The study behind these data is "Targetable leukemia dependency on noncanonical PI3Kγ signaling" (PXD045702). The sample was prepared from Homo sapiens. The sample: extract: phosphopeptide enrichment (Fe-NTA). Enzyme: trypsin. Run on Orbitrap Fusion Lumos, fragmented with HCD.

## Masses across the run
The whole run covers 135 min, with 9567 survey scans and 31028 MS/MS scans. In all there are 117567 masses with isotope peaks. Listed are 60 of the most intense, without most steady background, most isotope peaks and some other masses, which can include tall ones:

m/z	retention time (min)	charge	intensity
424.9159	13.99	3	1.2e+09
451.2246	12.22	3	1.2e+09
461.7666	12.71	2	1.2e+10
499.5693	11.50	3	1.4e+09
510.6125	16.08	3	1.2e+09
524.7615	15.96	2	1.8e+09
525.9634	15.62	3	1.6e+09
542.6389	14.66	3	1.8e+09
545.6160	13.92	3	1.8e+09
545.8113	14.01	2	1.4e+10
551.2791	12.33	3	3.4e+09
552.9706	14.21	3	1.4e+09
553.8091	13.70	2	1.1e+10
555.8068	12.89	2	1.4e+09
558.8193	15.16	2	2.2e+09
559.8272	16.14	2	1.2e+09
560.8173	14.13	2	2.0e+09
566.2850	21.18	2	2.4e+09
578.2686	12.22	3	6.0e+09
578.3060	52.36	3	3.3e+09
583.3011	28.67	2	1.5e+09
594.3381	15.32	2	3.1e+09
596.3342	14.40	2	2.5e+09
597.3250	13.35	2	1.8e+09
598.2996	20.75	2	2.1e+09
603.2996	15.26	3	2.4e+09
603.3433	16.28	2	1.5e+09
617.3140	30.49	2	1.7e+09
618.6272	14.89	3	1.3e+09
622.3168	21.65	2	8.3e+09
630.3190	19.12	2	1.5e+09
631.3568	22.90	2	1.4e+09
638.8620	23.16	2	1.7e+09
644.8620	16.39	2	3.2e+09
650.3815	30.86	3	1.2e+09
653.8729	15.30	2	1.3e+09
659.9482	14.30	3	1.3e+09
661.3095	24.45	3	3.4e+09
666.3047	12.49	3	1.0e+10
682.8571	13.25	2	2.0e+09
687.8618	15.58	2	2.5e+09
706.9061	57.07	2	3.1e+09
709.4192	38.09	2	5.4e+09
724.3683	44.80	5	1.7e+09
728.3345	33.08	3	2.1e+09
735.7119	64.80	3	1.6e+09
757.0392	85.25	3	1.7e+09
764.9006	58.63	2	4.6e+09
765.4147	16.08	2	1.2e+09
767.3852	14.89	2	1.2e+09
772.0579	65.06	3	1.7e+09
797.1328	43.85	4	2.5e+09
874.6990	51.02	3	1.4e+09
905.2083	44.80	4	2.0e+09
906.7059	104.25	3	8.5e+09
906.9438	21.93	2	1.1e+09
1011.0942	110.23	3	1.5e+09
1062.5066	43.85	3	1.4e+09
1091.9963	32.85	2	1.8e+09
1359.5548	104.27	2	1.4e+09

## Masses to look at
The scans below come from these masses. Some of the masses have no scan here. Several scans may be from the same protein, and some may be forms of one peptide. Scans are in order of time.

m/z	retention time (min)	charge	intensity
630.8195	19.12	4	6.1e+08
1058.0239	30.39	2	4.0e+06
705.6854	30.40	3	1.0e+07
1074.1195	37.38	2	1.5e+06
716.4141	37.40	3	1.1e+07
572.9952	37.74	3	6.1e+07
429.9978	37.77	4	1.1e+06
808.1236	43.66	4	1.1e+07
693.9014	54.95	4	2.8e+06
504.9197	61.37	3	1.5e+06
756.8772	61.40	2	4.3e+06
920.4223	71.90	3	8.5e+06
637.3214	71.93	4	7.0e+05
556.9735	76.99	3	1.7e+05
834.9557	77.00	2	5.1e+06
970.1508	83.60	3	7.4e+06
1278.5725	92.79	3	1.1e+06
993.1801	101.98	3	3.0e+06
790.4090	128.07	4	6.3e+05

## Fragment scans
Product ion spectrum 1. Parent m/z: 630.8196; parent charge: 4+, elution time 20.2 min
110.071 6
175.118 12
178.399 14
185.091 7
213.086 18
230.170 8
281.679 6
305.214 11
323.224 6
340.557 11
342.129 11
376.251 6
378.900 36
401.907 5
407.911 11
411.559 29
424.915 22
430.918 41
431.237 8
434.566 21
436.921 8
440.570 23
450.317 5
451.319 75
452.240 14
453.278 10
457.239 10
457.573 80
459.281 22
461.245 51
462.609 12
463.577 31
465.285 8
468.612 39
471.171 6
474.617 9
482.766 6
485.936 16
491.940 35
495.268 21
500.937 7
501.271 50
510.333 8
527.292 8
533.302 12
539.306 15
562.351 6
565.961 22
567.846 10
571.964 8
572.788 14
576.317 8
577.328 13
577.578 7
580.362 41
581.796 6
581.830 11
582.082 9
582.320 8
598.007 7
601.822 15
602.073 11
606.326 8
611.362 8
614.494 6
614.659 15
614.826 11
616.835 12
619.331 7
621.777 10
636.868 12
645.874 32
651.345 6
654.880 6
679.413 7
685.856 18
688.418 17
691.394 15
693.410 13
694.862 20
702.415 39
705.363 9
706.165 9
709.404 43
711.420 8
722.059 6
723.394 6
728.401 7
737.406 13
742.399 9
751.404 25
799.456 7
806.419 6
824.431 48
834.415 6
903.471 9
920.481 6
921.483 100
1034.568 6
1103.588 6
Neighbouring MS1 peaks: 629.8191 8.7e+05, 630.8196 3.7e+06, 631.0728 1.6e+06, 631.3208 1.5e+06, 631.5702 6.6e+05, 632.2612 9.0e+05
Sequences that fit:
  (+304.21)-RK(+304.21)GS(+79.97)DSS(+79.97)IPDEEK(+304.21) (65%)
  (+304.21)-RK(+304.21)GS(+79.97)DS(+79.97)SIPDEEK(+304.21) (35%)
The doubt is over which residue is modified.
Ions assigned, taking the likeliest candidate: 451.319 [y(1)], 580.362 [y(2)], 709.404 [y(3)], 824.431 [y(4)], 921.483 [y(5)], 461.245 [y(5)++], 1034.568 [y(6)], 616.835 [b(5)++], 411.559 [b(5)+++], 440.570 [b(6)+++], 562.351 [y(2)-H2O], 281.679 [y(2)-H2O++], 691.394 [y(3)-H2O], 806.419 [y(4)-H2O], 903.471 [y(5)-H2O], 452.240 [y(5)-H2O++], 1103.588 [y(7)-H3PO4], 510.333 [b(4)-H3PO4++], 567.846 [b(5)-H3PO4++], 611.362 [b(6)-H3PO4++], 651.345 [b(6)-H2O++], 694.862 [b(7)-H3PO4++], 751.404 [b(8)-H3PO4++], 606.326 [precursor-H3PO4++++], 342.129 [PDE internal], 471.171 [PDEE internal], 305.214 [intact tag]

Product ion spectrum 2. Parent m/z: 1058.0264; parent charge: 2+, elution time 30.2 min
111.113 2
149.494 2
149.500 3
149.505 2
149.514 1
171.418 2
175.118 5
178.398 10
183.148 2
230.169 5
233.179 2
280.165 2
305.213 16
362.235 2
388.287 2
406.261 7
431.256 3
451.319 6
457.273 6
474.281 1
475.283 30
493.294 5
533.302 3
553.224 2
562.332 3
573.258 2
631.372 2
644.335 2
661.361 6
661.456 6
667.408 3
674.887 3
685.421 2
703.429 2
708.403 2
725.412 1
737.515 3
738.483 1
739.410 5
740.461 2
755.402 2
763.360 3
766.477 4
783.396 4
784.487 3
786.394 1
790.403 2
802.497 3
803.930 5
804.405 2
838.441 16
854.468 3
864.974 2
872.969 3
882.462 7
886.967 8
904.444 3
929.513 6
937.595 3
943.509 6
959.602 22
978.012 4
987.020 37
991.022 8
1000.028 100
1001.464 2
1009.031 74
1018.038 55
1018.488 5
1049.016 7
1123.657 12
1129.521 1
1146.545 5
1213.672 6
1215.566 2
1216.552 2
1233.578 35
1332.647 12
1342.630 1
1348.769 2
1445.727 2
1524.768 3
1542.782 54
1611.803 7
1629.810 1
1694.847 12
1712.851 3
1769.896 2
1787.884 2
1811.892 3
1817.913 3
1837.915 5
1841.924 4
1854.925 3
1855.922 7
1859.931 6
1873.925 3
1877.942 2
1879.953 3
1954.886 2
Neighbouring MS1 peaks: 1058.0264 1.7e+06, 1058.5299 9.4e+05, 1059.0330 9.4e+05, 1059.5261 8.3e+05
Sequences that fit:
  (+304.21)-TS(+79.97)PLVSQNNEQGSTLR (99%)
Ions assigned: 175.118 [y(1)], 533.302 [y(5)], 661.361 [y(6)], 790.403 [y(7)], 904.444 [y(8)], 1018.488 [y(9)], 1146.545 [y(10)], 1233.578 [y(11)], 1332.647 [y(12)], 1445.727 [y(13)], 1542.782 [y(14)], 406.261 [b(1)], 573.258 [b(2)], 783.396 [b(4)], 882.462 [b(5)], 644.335 [y(6)-NH3], 1001.464 [y(9)-NH3], 1129.521 [y(10)-NH3], 1215.566 [y(11)-H2O], 1216.552 [y(11)-NH3], 1524.768 [y(14)-H2O], 1611.803 [y(15)-H3PO4], 475.283 [b(2)-H3PO4], 685.421 [b(4)-H3PO4], 784.487 [b(5)-H3PO4], 755.402 [a(4)], 854.468 [a(5)], 1009.031 [precursor-H3PO4++], 1049.016 [precursor-H2O++], 305.213 [intact tag]

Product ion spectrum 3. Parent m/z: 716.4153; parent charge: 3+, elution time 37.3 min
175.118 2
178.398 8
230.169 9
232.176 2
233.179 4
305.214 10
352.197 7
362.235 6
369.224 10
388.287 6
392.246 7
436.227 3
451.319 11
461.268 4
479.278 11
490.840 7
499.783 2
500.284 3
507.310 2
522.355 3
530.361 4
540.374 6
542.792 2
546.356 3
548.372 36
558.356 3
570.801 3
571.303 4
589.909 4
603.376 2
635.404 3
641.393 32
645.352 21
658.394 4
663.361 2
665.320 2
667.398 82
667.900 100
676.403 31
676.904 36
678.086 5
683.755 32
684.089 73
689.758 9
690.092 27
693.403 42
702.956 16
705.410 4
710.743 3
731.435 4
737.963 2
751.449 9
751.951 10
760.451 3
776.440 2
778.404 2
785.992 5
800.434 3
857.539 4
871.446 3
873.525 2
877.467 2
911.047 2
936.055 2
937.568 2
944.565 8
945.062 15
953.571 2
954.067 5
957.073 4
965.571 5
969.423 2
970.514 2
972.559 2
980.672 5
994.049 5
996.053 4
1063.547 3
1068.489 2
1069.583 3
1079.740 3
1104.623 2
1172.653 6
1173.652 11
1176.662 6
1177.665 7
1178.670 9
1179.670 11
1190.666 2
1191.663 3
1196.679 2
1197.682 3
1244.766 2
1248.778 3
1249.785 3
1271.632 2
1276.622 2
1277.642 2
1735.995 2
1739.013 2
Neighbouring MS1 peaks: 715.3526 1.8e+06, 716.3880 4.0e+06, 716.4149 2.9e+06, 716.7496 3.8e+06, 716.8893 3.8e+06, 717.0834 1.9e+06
Sequences that fit:
  (+304.21)-SSPS(+79.97)PEVVK(+304.21)PK(+304.21) (99%)
Ions assigned: 451.319 [y(1)], 548.372 [y(2)], 980.672 [y(3)], 490.840 [y(3)++], 1079.740 [y(4)], 540.374 [y(4)++], 589.909 [y(5)++], 702.956 [y(7)++], 392.246 [b(1)], 479.278 [b(2)], 969.423 [b(6)], 1068.489 [b(7)], 800.434 [b(9)++], 530.361 [y(2)-H2O], 785.992 [y(9)-H3PO4++], 461.268 [b(2)-H2O], 645.352 [b(4)-H3PO4], 871.446 [b(6)-H3PO4], 970.514 [b(7)-H3PO4], 1069.583 [b(8)-H3PO4], 751.449 [b(9)-H3PO4++], 683.755 [precursor-H3PO4+++], 710.743 [precursor-NH3+++], 857.539 [PEVVK(+304.21) internal], 305.214 [intact tag], 684.089 [precursor-H3PO4+++ isotope], 751.951 [b(9)-H3PO4++ isotope]

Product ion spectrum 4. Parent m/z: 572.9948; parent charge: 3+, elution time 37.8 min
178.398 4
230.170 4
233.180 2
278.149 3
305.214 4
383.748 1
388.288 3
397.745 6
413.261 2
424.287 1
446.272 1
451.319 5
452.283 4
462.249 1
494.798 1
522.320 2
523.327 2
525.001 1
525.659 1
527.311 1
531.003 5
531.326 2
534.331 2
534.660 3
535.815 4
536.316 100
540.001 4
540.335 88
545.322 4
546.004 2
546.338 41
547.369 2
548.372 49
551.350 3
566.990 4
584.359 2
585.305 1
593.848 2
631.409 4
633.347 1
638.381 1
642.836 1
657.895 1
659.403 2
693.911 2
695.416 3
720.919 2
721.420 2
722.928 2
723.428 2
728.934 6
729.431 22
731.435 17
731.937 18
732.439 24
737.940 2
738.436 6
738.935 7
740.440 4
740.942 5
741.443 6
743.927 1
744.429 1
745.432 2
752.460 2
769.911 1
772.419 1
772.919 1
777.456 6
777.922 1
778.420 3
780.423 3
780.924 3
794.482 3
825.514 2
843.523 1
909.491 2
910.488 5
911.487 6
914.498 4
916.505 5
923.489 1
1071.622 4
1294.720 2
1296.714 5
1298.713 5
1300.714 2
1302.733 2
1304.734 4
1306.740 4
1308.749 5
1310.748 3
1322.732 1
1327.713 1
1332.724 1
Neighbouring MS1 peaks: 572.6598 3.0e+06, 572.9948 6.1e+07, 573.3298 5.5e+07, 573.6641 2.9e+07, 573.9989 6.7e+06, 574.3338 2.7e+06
Sequences that fit:
  (+304.21)-FVSRPPT(+79.97)PK(+304.21) (99%)
Ions assigned: 451.319 [y(1)], 548.372 [y(2)], 923.489 [y(5)], 462.249 [y(5)++], 633.347 [y(8)++], 452.283 [b(1)], 551.350 [b(2)], 638.381 [b(3)], 794.482 [b(4)], 397.745 [b(4)++], 446.272 [b(5)++], 494.798 [b(6)++], 585.305 [b(7)++], 631.409 [y(3)-H3PO4], 825.514 [y(5)-H3PO4], 413.261 [y(5)-H3PO4++], 584.359 [y(8)-H3PO4++], 777.456 [b(4)-NH3], 1071.622 [b(7)-H3PO4], 536.316 [b(7)-H3PO4++], 424.287 [a(1)], 540.335 [precursor-H3PO4+++], 566.990 [precursor-H2O+++], 305.214 [intact tag]

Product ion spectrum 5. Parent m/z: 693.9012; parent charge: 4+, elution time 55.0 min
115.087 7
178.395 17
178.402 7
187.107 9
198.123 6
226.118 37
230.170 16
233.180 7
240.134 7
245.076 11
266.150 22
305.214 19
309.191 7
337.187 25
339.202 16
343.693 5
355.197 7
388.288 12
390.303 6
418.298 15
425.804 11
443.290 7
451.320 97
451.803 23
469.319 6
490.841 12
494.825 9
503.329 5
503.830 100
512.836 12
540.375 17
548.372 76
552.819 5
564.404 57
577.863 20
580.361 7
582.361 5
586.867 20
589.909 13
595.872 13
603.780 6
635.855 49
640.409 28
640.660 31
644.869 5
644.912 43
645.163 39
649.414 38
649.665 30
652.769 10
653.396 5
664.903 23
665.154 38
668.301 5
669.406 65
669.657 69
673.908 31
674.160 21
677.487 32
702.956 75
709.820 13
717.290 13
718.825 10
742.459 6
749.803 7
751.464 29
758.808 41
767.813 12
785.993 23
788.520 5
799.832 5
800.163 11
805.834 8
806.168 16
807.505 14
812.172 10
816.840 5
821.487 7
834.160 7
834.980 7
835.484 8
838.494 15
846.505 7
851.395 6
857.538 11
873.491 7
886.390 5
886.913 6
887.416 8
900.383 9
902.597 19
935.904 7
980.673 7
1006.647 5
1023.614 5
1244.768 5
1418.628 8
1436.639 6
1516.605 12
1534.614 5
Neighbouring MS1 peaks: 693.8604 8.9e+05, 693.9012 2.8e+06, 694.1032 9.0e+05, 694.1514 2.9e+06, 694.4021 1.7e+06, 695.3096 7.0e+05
Compared with scan 3, this peptide measures about 625.35 Da heavier. The peaks in common include scan 3's y(1), y(2), y(3), y(3)++, y(4)++, y(5)++ and y(7)++.
Sequences that fit:
  (+304.21)-IK(+304.21)SS(+79.97)PS(+79.97)PEVVK(+304.21)PK(+304.21) (98%)
Ions assigned: 451.320 [y(1)], 548.372 [y(2)], 980.673 [y(3)], 490.841 [y(3)++], 540.375 [y(4)++], 589.909 [y(5)++], 702.956 [y(7)++], 834.980 [y(9)++], 418.298 [b(1)], 425.804 [b(2)++], 469.319 [b(3)++], 552.819 [b(4)++], 785.993 [y(9)-H3PO4++], 1006.647 [b(4)-H3PO4], 503.830 [b(4)-H3PO4++], 635.855 [b(6)-H3PO4++], 390.303 [a(1)], 669.406 [precursor-H3PO4++++], 857.538 [PEVVK(+304.21) internal], 305.214 [intact tag], 669.657 [precursor-H3PO4++++ isotope], 835.484 [y(9)++ isotope]

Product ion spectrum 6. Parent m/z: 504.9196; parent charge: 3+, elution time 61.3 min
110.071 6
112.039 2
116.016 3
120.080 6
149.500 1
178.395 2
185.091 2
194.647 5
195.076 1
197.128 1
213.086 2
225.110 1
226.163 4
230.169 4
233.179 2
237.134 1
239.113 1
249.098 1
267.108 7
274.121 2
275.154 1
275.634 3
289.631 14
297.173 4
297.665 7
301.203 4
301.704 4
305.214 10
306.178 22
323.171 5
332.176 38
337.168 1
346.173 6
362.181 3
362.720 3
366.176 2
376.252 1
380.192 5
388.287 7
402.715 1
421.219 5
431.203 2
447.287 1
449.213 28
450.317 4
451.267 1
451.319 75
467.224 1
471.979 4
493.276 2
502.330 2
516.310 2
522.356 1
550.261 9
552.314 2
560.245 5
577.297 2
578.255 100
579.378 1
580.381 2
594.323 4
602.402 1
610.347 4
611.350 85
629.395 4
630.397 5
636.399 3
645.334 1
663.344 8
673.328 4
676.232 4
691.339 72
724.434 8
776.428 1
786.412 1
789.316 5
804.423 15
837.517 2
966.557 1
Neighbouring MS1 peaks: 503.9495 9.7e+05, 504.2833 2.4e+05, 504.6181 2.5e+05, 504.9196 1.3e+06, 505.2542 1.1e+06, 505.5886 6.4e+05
Sequences that fit:
  (+42.01)-S(+79.97)TVHEILC(+57.02)K(+304.21) (90%)
  (+42.01)-ST(+79.97)VHEILC(+57.02)K(+304.21) (5%)
The doubt is over which residue is modified.
Ions assigned, taking the likeliest candidate: 451.319 [y(1)], 226.163 [y(1)++], 611.350 [y(2)], 306.178 [y(2)++], 724.434 [y(3)], 362.720 [y(3)++], 837.517 [y(4)], 966.557 [y(5)], 552.314 [y(6)++], 676.232 [b(5)], 789.316 [b(6)], 594.323 [y(2)-NH3], 297.665 [y(2)-NH3++], 213.086 [b(2)-H3PO4], 449.213 [b(4)-H3PO4], 225.110 [b(4)-H3PO4++], 578.255 [b(5)-H3PO4], 289.631 [b(5)-H3PO4++], 691.339 [b(6)-H3PO4], 346.173 [b(6)-H3PO4++], 804.423 [b(7)-H3PO4], 402.715 [b(7)-H3PO4++], 237.134 [VH internal], 239.113 [HE-CO internal], 249.098 [HE-H2O internal], 267.108 [HE internal], 274.121 [LC(+57.02) internal], 362.181 [HEI-H2O internal], 366.176 [VHE internal], 380.192 [HEI internal], 467.224 [TVHE internal], 493.276 [HEIL internal], 110.071 [Imm-H], 305.214 [intact tag]

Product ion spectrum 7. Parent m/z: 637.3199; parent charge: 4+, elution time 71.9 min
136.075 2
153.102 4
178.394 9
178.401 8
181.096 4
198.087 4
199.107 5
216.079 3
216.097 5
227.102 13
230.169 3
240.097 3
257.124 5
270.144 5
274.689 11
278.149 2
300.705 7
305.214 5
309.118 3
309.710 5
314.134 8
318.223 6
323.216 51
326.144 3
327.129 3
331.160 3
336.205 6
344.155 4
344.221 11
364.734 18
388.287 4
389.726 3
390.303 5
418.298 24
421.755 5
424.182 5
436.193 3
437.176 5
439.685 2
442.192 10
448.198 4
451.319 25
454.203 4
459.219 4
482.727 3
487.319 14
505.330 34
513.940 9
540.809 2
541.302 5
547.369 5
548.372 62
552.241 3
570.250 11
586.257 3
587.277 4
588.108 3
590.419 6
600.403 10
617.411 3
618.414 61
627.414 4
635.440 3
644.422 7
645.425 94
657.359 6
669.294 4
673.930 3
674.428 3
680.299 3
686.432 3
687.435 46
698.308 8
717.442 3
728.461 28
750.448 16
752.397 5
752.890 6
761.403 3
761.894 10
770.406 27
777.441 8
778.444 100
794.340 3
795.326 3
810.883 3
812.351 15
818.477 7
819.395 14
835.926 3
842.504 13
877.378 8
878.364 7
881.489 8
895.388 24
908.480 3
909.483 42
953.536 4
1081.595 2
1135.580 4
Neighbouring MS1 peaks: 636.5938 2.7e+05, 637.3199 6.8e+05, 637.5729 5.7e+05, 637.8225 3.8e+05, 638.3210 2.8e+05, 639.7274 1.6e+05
Sequences that fit:
  (+304.21)-ISLC(+57.02)MPESQQQNT(+79.97)PPK(+304.21) (99%)
Ions assigned: 451.319 [y(1)], 548.372 [y(2)], 274.689 [y(2)++], 645.425 [y(3)], 323.216 [y(3)++], 819.395 [y(11)++], 418.298 [b(1)], 505.330 [b(2)], 618.414 [b(3)], 778.444 [b(4)], 909.483 [b(5)], 1135.580 [b(7)], 627.414 [y(3)-H2O], 728.461 [y(4)-H3PO4], 364.734 [y(4)-H3PO4++], 842.504 [y(5)-H3PO4], 421.755 [y(5)-H3PO4++], 657.359 [y(9)-H3PO4++], 770.406 [y(11)-H3PO4++], 810.883 [y(11)-NH3++], 835.926 [y(12)-H3PO4++], 487.319 [b(2)-H2O], 600.403 [b(3)-H2O], 390.303 [a(1)], 590.419 [a(3)], 750.448 [a(4)], 881.489 [a(5)], 198.087 [SQ-H2O internal], 199.107 [PE-CO internal], 216.097 [SQ internal], 227.102 [PE internal], 257.124 [QQ internal], 314.134 [PES internal], 326.144 [SQQ-H2O internal], 344.155 [SQQ internal], 442.192 [PESQ internal], 570.250 [PESQQ internal], 698.308 [PESQQQ internal], 305.214 [intact tag]

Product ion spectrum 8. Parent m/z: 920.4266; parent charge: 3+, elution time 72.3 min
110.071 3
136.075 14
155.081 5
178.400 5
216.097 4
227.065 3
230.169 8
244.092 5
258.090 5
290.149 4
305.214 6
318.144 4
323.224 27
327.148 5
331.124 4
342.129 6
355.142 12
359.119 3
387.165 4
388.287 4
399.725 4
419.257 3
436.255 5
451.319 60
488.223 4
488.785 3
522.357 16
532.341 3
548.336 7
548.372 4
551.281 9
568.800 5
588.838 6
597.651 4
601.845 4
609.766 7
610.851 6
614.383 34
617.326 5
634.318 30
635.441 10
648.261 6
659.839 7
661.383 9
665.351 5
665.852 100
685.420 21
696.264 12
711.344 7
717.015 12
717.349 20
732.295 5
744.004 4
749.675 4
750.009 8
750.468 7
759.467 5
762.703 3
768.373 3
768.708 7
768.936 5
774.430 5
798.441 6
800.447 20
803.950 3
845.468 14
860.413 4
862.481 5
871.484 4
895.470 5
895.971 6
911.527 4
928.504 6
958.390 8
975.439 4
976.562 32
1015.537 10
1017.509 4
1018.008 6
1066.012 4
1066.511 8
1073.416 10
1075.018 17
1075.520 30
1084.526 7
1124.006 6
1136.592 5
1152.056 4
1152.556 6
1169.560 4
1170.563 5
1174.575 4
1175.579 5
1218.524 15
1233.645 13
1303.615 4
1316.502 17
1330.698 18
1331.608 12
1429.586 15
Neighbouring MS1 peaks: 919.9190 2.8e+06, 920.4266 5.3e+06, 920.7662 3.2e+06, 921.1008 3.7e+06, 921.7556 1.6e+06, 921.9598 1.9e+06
Sequences that fit:
  (+304.21)-MDT(+79.97)PEDQDLPPC(+57.02)PEDIAK(+304.21) (90%)
Ions assigned: 451.319 [y(1)], 522.357 [y(2)], 635.441 [y(3)], 750.468 [y(4)], 976.562 [y(6)], 488.785 [y(6)++], 1136.592 [y(7)], 568.800 [y(7)++], 1233.645 [y(8)], 617.326 [y(8)++], 1330.698 [y(9)], 665.852 [y(9)++], 436.255 [b(1)], 551.281 [b(2)], 732.295 [b(3)], 958.390 [b(5)], 1073.416 [b(6)], 1316.502 [b(8)], 1429.586 [b(9)], 862.481 [y(5)-NH3], 634.318 [b(3)-H3PO4], 860.413 [b(5)-H3PO4], 975.439 [b(6)-H3PO4], 1218.524 [b(8)-H3PO4], 1331.608 [b(9)-H3PO4], 216.097 [DQ-CO internal], 244.092 [DQ internal], 258.090 [PC(+57.02) internal], 342.129 [PED internal], 355.142 [PPC(+57.02) internal], 359.119 [DQD internal], 696.264 [PPC(+57.02)PED internal], 305.214 [intact tag]

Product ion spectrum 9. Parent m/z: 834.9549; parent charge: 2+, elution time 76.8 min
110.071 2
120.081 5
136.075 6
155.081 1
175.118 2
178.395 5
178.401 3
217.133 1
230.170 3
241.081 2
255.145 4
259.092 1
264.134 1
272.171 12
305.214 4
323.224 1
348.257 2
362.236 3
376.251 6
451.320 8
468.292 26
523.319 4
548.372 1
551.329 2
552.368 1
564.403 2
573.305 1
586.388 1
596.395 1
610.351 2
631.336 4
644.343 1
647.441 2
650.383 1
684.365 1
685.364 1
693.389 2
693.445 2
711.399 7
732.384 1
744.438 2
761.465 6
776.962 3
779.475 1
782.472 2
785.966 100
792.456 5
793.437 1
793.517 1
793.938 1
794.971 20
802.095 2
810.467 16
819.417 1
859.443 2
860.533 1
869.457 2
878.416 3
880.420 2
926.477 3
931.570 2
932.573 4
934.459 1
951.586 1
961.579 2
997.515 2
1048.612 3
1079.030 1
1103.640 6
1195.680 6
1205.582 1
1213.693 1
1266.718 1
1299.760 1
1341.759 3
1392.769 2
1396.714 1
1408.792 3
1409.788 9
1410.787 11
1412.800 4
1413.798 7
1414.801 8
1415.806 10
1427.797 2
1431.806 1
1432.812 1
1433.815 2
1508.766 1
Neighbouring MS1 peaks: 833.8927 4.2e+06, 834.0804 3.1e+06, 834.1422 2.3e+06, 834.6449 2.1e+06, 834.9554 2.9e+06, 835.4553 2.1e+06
Sequences that fit:
  (+304.21)-AFSTVPLT(+79.97)PVPR (99%)
Ions assigned: 175.118 [y(1)], 272.171 [y(2)], 468.292 [y(4)], 859.443 [y(7)], 376.251 [b(1)], 523.319 [b(2)], 610.351 [b(3)], 711.399 [b(4)], 810.467 [b(5)], 255.145 [y(2)-NH3], 551.329 [y(5)-H3PO4], 761.465 [y(7)-H3PO4], 860.533 [y(8)-H3PO4], 961.579 [y(9)-H3PO4], 1048.612 [y(10)-H3PO4], 1195.680 [y(11)-H3PO4], 693.389 [b(4)-H2O], 792.456 [b(5)-H2O], 1103.640 [b(8)-H3PO4], 1299.760 [b(10)-H3PO4], 348.257 [a(1)], 782.472 [a(5)], 785.966 [precursor-H3PO4++], 120.081 [Imm-F], 305.214 [intact tag]

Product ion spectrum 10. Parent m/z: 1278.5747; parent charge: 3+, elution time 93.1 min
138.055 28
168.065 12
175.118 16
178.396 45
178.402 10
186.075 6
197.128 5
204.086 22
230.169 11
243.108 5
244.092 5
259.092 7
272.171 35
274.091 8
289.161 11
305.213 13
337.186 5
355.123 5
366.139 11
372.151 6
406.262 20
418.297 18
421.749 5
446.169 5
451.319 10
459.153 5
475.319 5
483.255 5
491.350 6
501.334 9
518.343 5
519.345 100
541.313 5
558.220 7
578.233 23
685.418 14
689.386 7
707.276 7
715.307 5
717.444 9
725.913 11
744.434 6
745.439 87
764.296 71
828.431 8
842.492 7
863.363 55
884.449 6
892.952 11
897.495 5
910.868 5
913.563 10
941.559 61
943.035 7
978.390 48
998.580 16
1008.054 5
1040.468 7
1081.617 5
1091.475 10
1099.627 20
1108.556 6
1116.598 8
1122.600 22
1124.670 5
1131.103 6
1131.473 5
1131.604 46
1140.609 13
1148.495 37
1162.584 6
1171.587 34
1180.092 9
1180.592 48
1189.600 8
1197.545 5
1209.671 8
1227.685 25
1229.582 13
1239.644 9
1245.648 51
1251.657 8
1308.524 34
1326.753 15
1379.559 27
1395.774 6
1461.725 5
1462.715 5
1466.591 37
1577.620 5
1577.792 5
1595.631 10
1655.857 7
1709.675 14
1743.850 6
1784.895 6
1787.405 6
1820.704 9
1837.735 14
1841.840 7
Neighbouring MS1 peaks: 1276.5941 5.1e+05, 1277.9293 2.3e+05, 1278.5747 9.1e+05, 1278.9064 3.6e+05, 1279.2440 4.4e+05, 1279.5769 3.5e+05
Sequences that fit:
  (+304.21)-TLPEPVGTQVS(+79.97)MEEIQNESAC(+57.02)GLDVGEC(+57.02)ENR at M+1 (99%)
Ions assigned: 175.118 [y(1)], 289.161 [y(2)], 578.233 [y(4)], 707.276 [y(5)], 764.296 [y(6)], 863.363 [y(7)], 978.390 [y(8)], 1091.475 [y(9)], 1148.495 [y(10)], 1308.524 [y(11)], 1379.559 [y(12)], 1466.591 [y(13)], 1595.631 [y(14)], 1709.675 [y(15)], 1837.735 [y(16)], 406.262 [b(1)], 519.345 [b(2)], 745.439 [b(4)], 842.492 [b(5)], 941.559 [b(6)], 998.580 [b(7)], 1099.627 [b(8)], 1227.685 [b(9)], 1326.753 [b(10)], 1131.473 [y(10)-NH3], 1577.620 [y(14)-H2O], 1820.704 [y(16)-NH3], 501.334 [b(2)-H2O], 1081.617 [b(8)-H2O], 1209.671 [b(9)-H2O], 1395.774 [b(11)-H3PO4], 1655.857 [b(13)-H3PO4], 1784.895 [b(14)-H3PO4], 491.350 [a(2)], 717.444 [a(4)], 913.563 [a(6)], 197.128 [PV internal], 243.108 [QN internal], 244.092 [NE internal], 259.092 [EE internal], 372.151 [QNE internal], 446.169 [C(+57.02)GLD internal], 483.255 [PVGTQ internal], 305.213 [intact tag]

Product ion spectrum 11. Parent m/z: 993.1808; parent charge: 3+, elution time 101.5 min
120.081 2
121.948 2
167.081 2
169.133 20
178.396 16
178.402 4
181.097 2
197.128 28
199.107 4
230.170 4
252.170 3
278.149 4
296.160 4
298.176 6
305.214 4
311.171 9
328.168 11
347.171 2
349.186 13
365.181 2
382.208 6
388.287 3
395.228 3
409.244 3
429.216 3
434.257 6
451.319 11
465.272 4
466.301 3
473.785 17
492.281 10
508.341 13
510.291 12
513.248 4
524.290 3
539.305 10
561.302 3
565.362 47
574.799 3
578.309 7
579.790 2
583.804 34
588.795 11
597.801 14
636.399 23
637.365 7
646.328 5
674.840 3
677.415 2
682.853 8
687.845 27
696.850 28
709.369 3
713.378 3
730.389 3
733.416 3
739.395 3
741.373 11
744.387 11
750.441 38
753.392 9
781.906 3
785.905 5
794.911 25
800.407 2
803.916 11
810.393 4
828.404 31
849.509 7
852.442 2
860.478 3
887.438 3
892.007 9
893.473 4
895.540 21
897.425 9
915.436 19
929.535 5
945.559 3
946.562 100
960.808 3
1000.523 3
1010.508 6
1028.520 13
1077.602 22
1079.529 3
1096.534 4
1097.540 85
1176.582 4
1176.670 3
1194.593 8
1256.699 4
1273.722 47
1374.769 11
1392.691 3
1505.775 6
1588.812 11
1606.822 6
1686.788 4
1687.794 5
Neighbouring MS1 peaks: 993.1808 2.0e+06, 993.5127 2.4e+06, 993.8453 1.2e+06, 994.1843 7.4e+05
Sequences that fit:
  (+304.21)-EGSYSSLS(+79.97)PPTLTPVMPVNAGGK(+304.21) (99%)
Ions assigned: 451.319 [y(1)], 508.341 [y(2)], 565.362 [y(3)], 636.399 [y(4)], 750.441 [y(5)], 849.509 [y(6)], 946.562 [y(7)], 473.785 [y(7)++], 1077.602 [y(8)], 539.305 [y(8)++], 1176.670 [y(9)], 1273.722 [y(10)], 637.365 [y(10)++], 1374.769 [y(11)], 892.007 [y(15)++], 434.257 [b(1)], 578.309 [b(3)], 741.373 [b(4)], 828.404 [b(5)], 915.436 [b(6)], 1028.520 [b(7)], 733.416 [y(5)-NH3], 929.535 [y(7)-NH3], 465.272 [y(7)-NH3++], 1256.699 [y(10)-NH3], 810.393 [b(5)-H2O], 897.425 [b(6)-H2O], 1010.508 [b(7)-H2O], 1097.540 [b(8)-H3PO4], 1194.593 [b(9)-H3PO4], 1392.691 [b(11)-H3PO4], 1505.775 [b(12)-H3PO4], 1606.822 [b(13)-H3PO4], 1686.788 [b(13)-H2O], 713.378 [a(4)], 800.407 [a(5)], 887.438 [a(6)], 1000.523 [a(7)], 169.133 [PV-CO internal], 181.097 [PT-H2O internal], 197.128 [PV internal], 199.107 [PT internal], 278.149 [PPT-H2O internal], 296.160 [PPT internal], 298.176 [TPV internal], 311.171 [PVN internal], 328.168 [PVM internal], 382.208 [PVNA internal], 409.244 [PPTL internal], 429.216 [TPVM internal], 510.291 [PPTLT internal], 524.290 [PVMPV internal], 305.214 [intact tag], 1687.794 [b(13)-H2O isotope]

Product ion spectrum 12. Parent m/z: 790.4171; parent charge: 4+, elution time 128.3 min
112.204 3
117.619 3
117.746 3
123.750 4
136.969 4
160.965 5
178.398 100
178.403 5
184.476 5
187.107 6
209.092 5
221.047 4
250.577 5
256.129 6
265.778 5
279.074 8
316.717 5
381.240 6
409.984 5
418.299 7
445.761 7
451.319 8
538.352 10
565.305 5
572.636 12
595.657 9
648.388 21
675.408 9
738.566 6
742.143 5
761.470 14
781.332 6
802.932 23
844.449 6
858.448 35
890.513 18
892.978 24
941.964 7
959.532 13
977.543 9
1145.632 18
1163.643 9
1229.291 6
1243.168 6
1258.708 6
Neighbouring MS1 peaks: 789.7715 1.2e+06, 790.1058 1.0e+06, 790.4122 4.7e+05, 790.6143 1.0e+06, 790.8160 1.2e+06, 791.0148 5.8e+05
Sequences that fit:
  (+304.21)-ITELESVSLPT(+79.97)PEIQSDFLHSK(+304.21) (95%)
Ions assigned: 451.319 [y(1)], 538.352 [y(2)], 675.408 [y(3)], 802.932 [y(11)++], 941.964 [y(13)++], 418.299 [b(1)], 648.388 [b(3)], 761.470 [b(4)], 890.513 [b(5)], 977.543 [b(6)], 1163.643 [b(8)], 844.449 [y(12)-H3PO4++], 892.978 [y(13)-H3PO4++], 959.532 [b(6)-H2O], 1145.632 [b(8)-H2O], 1258.708 [b(9)-H2O], 187.107 [SV internal], 279.074 [PT(+79.97) internal]

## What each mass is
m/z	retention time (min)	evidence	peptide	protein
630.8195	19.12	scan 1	(+304.21)-RK(+304.21)GS(+79.97)DSS(+79.97)IPDEEK(+304.21) (site uncertain)	JMJD1C
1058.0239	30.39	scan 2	(+304.21)-TS(+79.97)PLVSQNNEQGSTLR	JMJD1C
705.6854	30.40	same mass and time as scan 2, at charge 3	(+304.21)-TS(+79.97)PLVSQNNEQGSTLR	JMJD1C
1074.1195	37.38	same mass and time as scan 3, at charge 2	(+304.21)-SSPS(+79.97)PEVVK(+304.21)PK(+304.21)	JMJD1C
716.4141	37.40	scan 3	(+304.21)-SSPS(+79.97)PEVVK(+304.21)PK(+304.21)	JMJD1C
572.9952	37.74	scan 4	(+304.21)-FVSRPPT(+79.97)PK(+304.21)	JMJD1C
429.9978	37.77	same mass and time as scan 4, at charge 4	(+304.21)-FVSRPPT(+79.97)PK(+304.21)	JMJD1C
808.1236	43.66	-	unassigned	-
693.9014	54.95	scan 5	(+304.21)-IK(+304.21)SS(+79.97)PS(+79.97)PEVVK(+304.21)PK(+304.21)	JMJD1C
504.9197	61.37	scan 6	(+42.01)-S(+79.97)TVHEILC(+57.02)K(+304.21) (site uncertain)	ANXA2 (or a close relative)
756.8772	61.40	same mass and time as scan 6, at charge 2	(+42.01)-S(+79.97)TVHEILC(+57.02)K(+304.21) (site uncertain)	ANXA2 (or a close relative)
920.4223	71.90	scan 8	(+304.21)-MDT(+79.97)PEDQDLPPC(+57.02)PEDIAK(+304.21)	CIZ1
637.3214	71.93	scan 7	(+304.21)-ISLC(+57.02)MPESQQQNT(+79.97)PPK(+304.21)	JMJD1C
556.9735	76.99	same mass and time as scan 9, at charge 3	(+304.21)-AFSTVPLT(+79.97)PVPR	CIZ1
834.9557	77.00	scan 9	(+304.21)-AFSTVPLT(+79.97)PVPR	CIZ1
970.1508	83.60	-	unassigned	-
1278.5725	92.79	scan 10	(+304.21)-TLPEPVGTQVS(+79.97)MEEIQNESAC(+57.02)GLDVGEC(+57.02)ENR at M+1	CIZ1
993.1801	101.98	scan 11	(+304.21)-EGSYSSLS(+79.97)PPTLTPVMPVNAGGK(+304.21)	JMJD1C
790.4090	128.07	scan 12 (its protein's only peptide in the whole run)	(+304.21)-ITELESVSLPT(+79.97)PEIQSDFLHSK(+304.21)	MAP4 (rests on one peptide)

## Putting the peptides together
- Scans 1, 2, 3, 4, 5, 7 and 11: 7 peptides of Probable JmjC domain-containing histone demethylation protein 2C (JMJD1C, Q15652). These scans cover residues 314-326, 499-507, 636-648, 1221-1243, 1966-1981 and 2052-2067 of its 2540 residues.
- Scans 8, 9 and 10: 3 peptides of Cip1-interacting zinc finger protein (CIZ1, Q9ULV3). These scans cover residues 223-240, 504-534 and 560-571 of its 898 residues.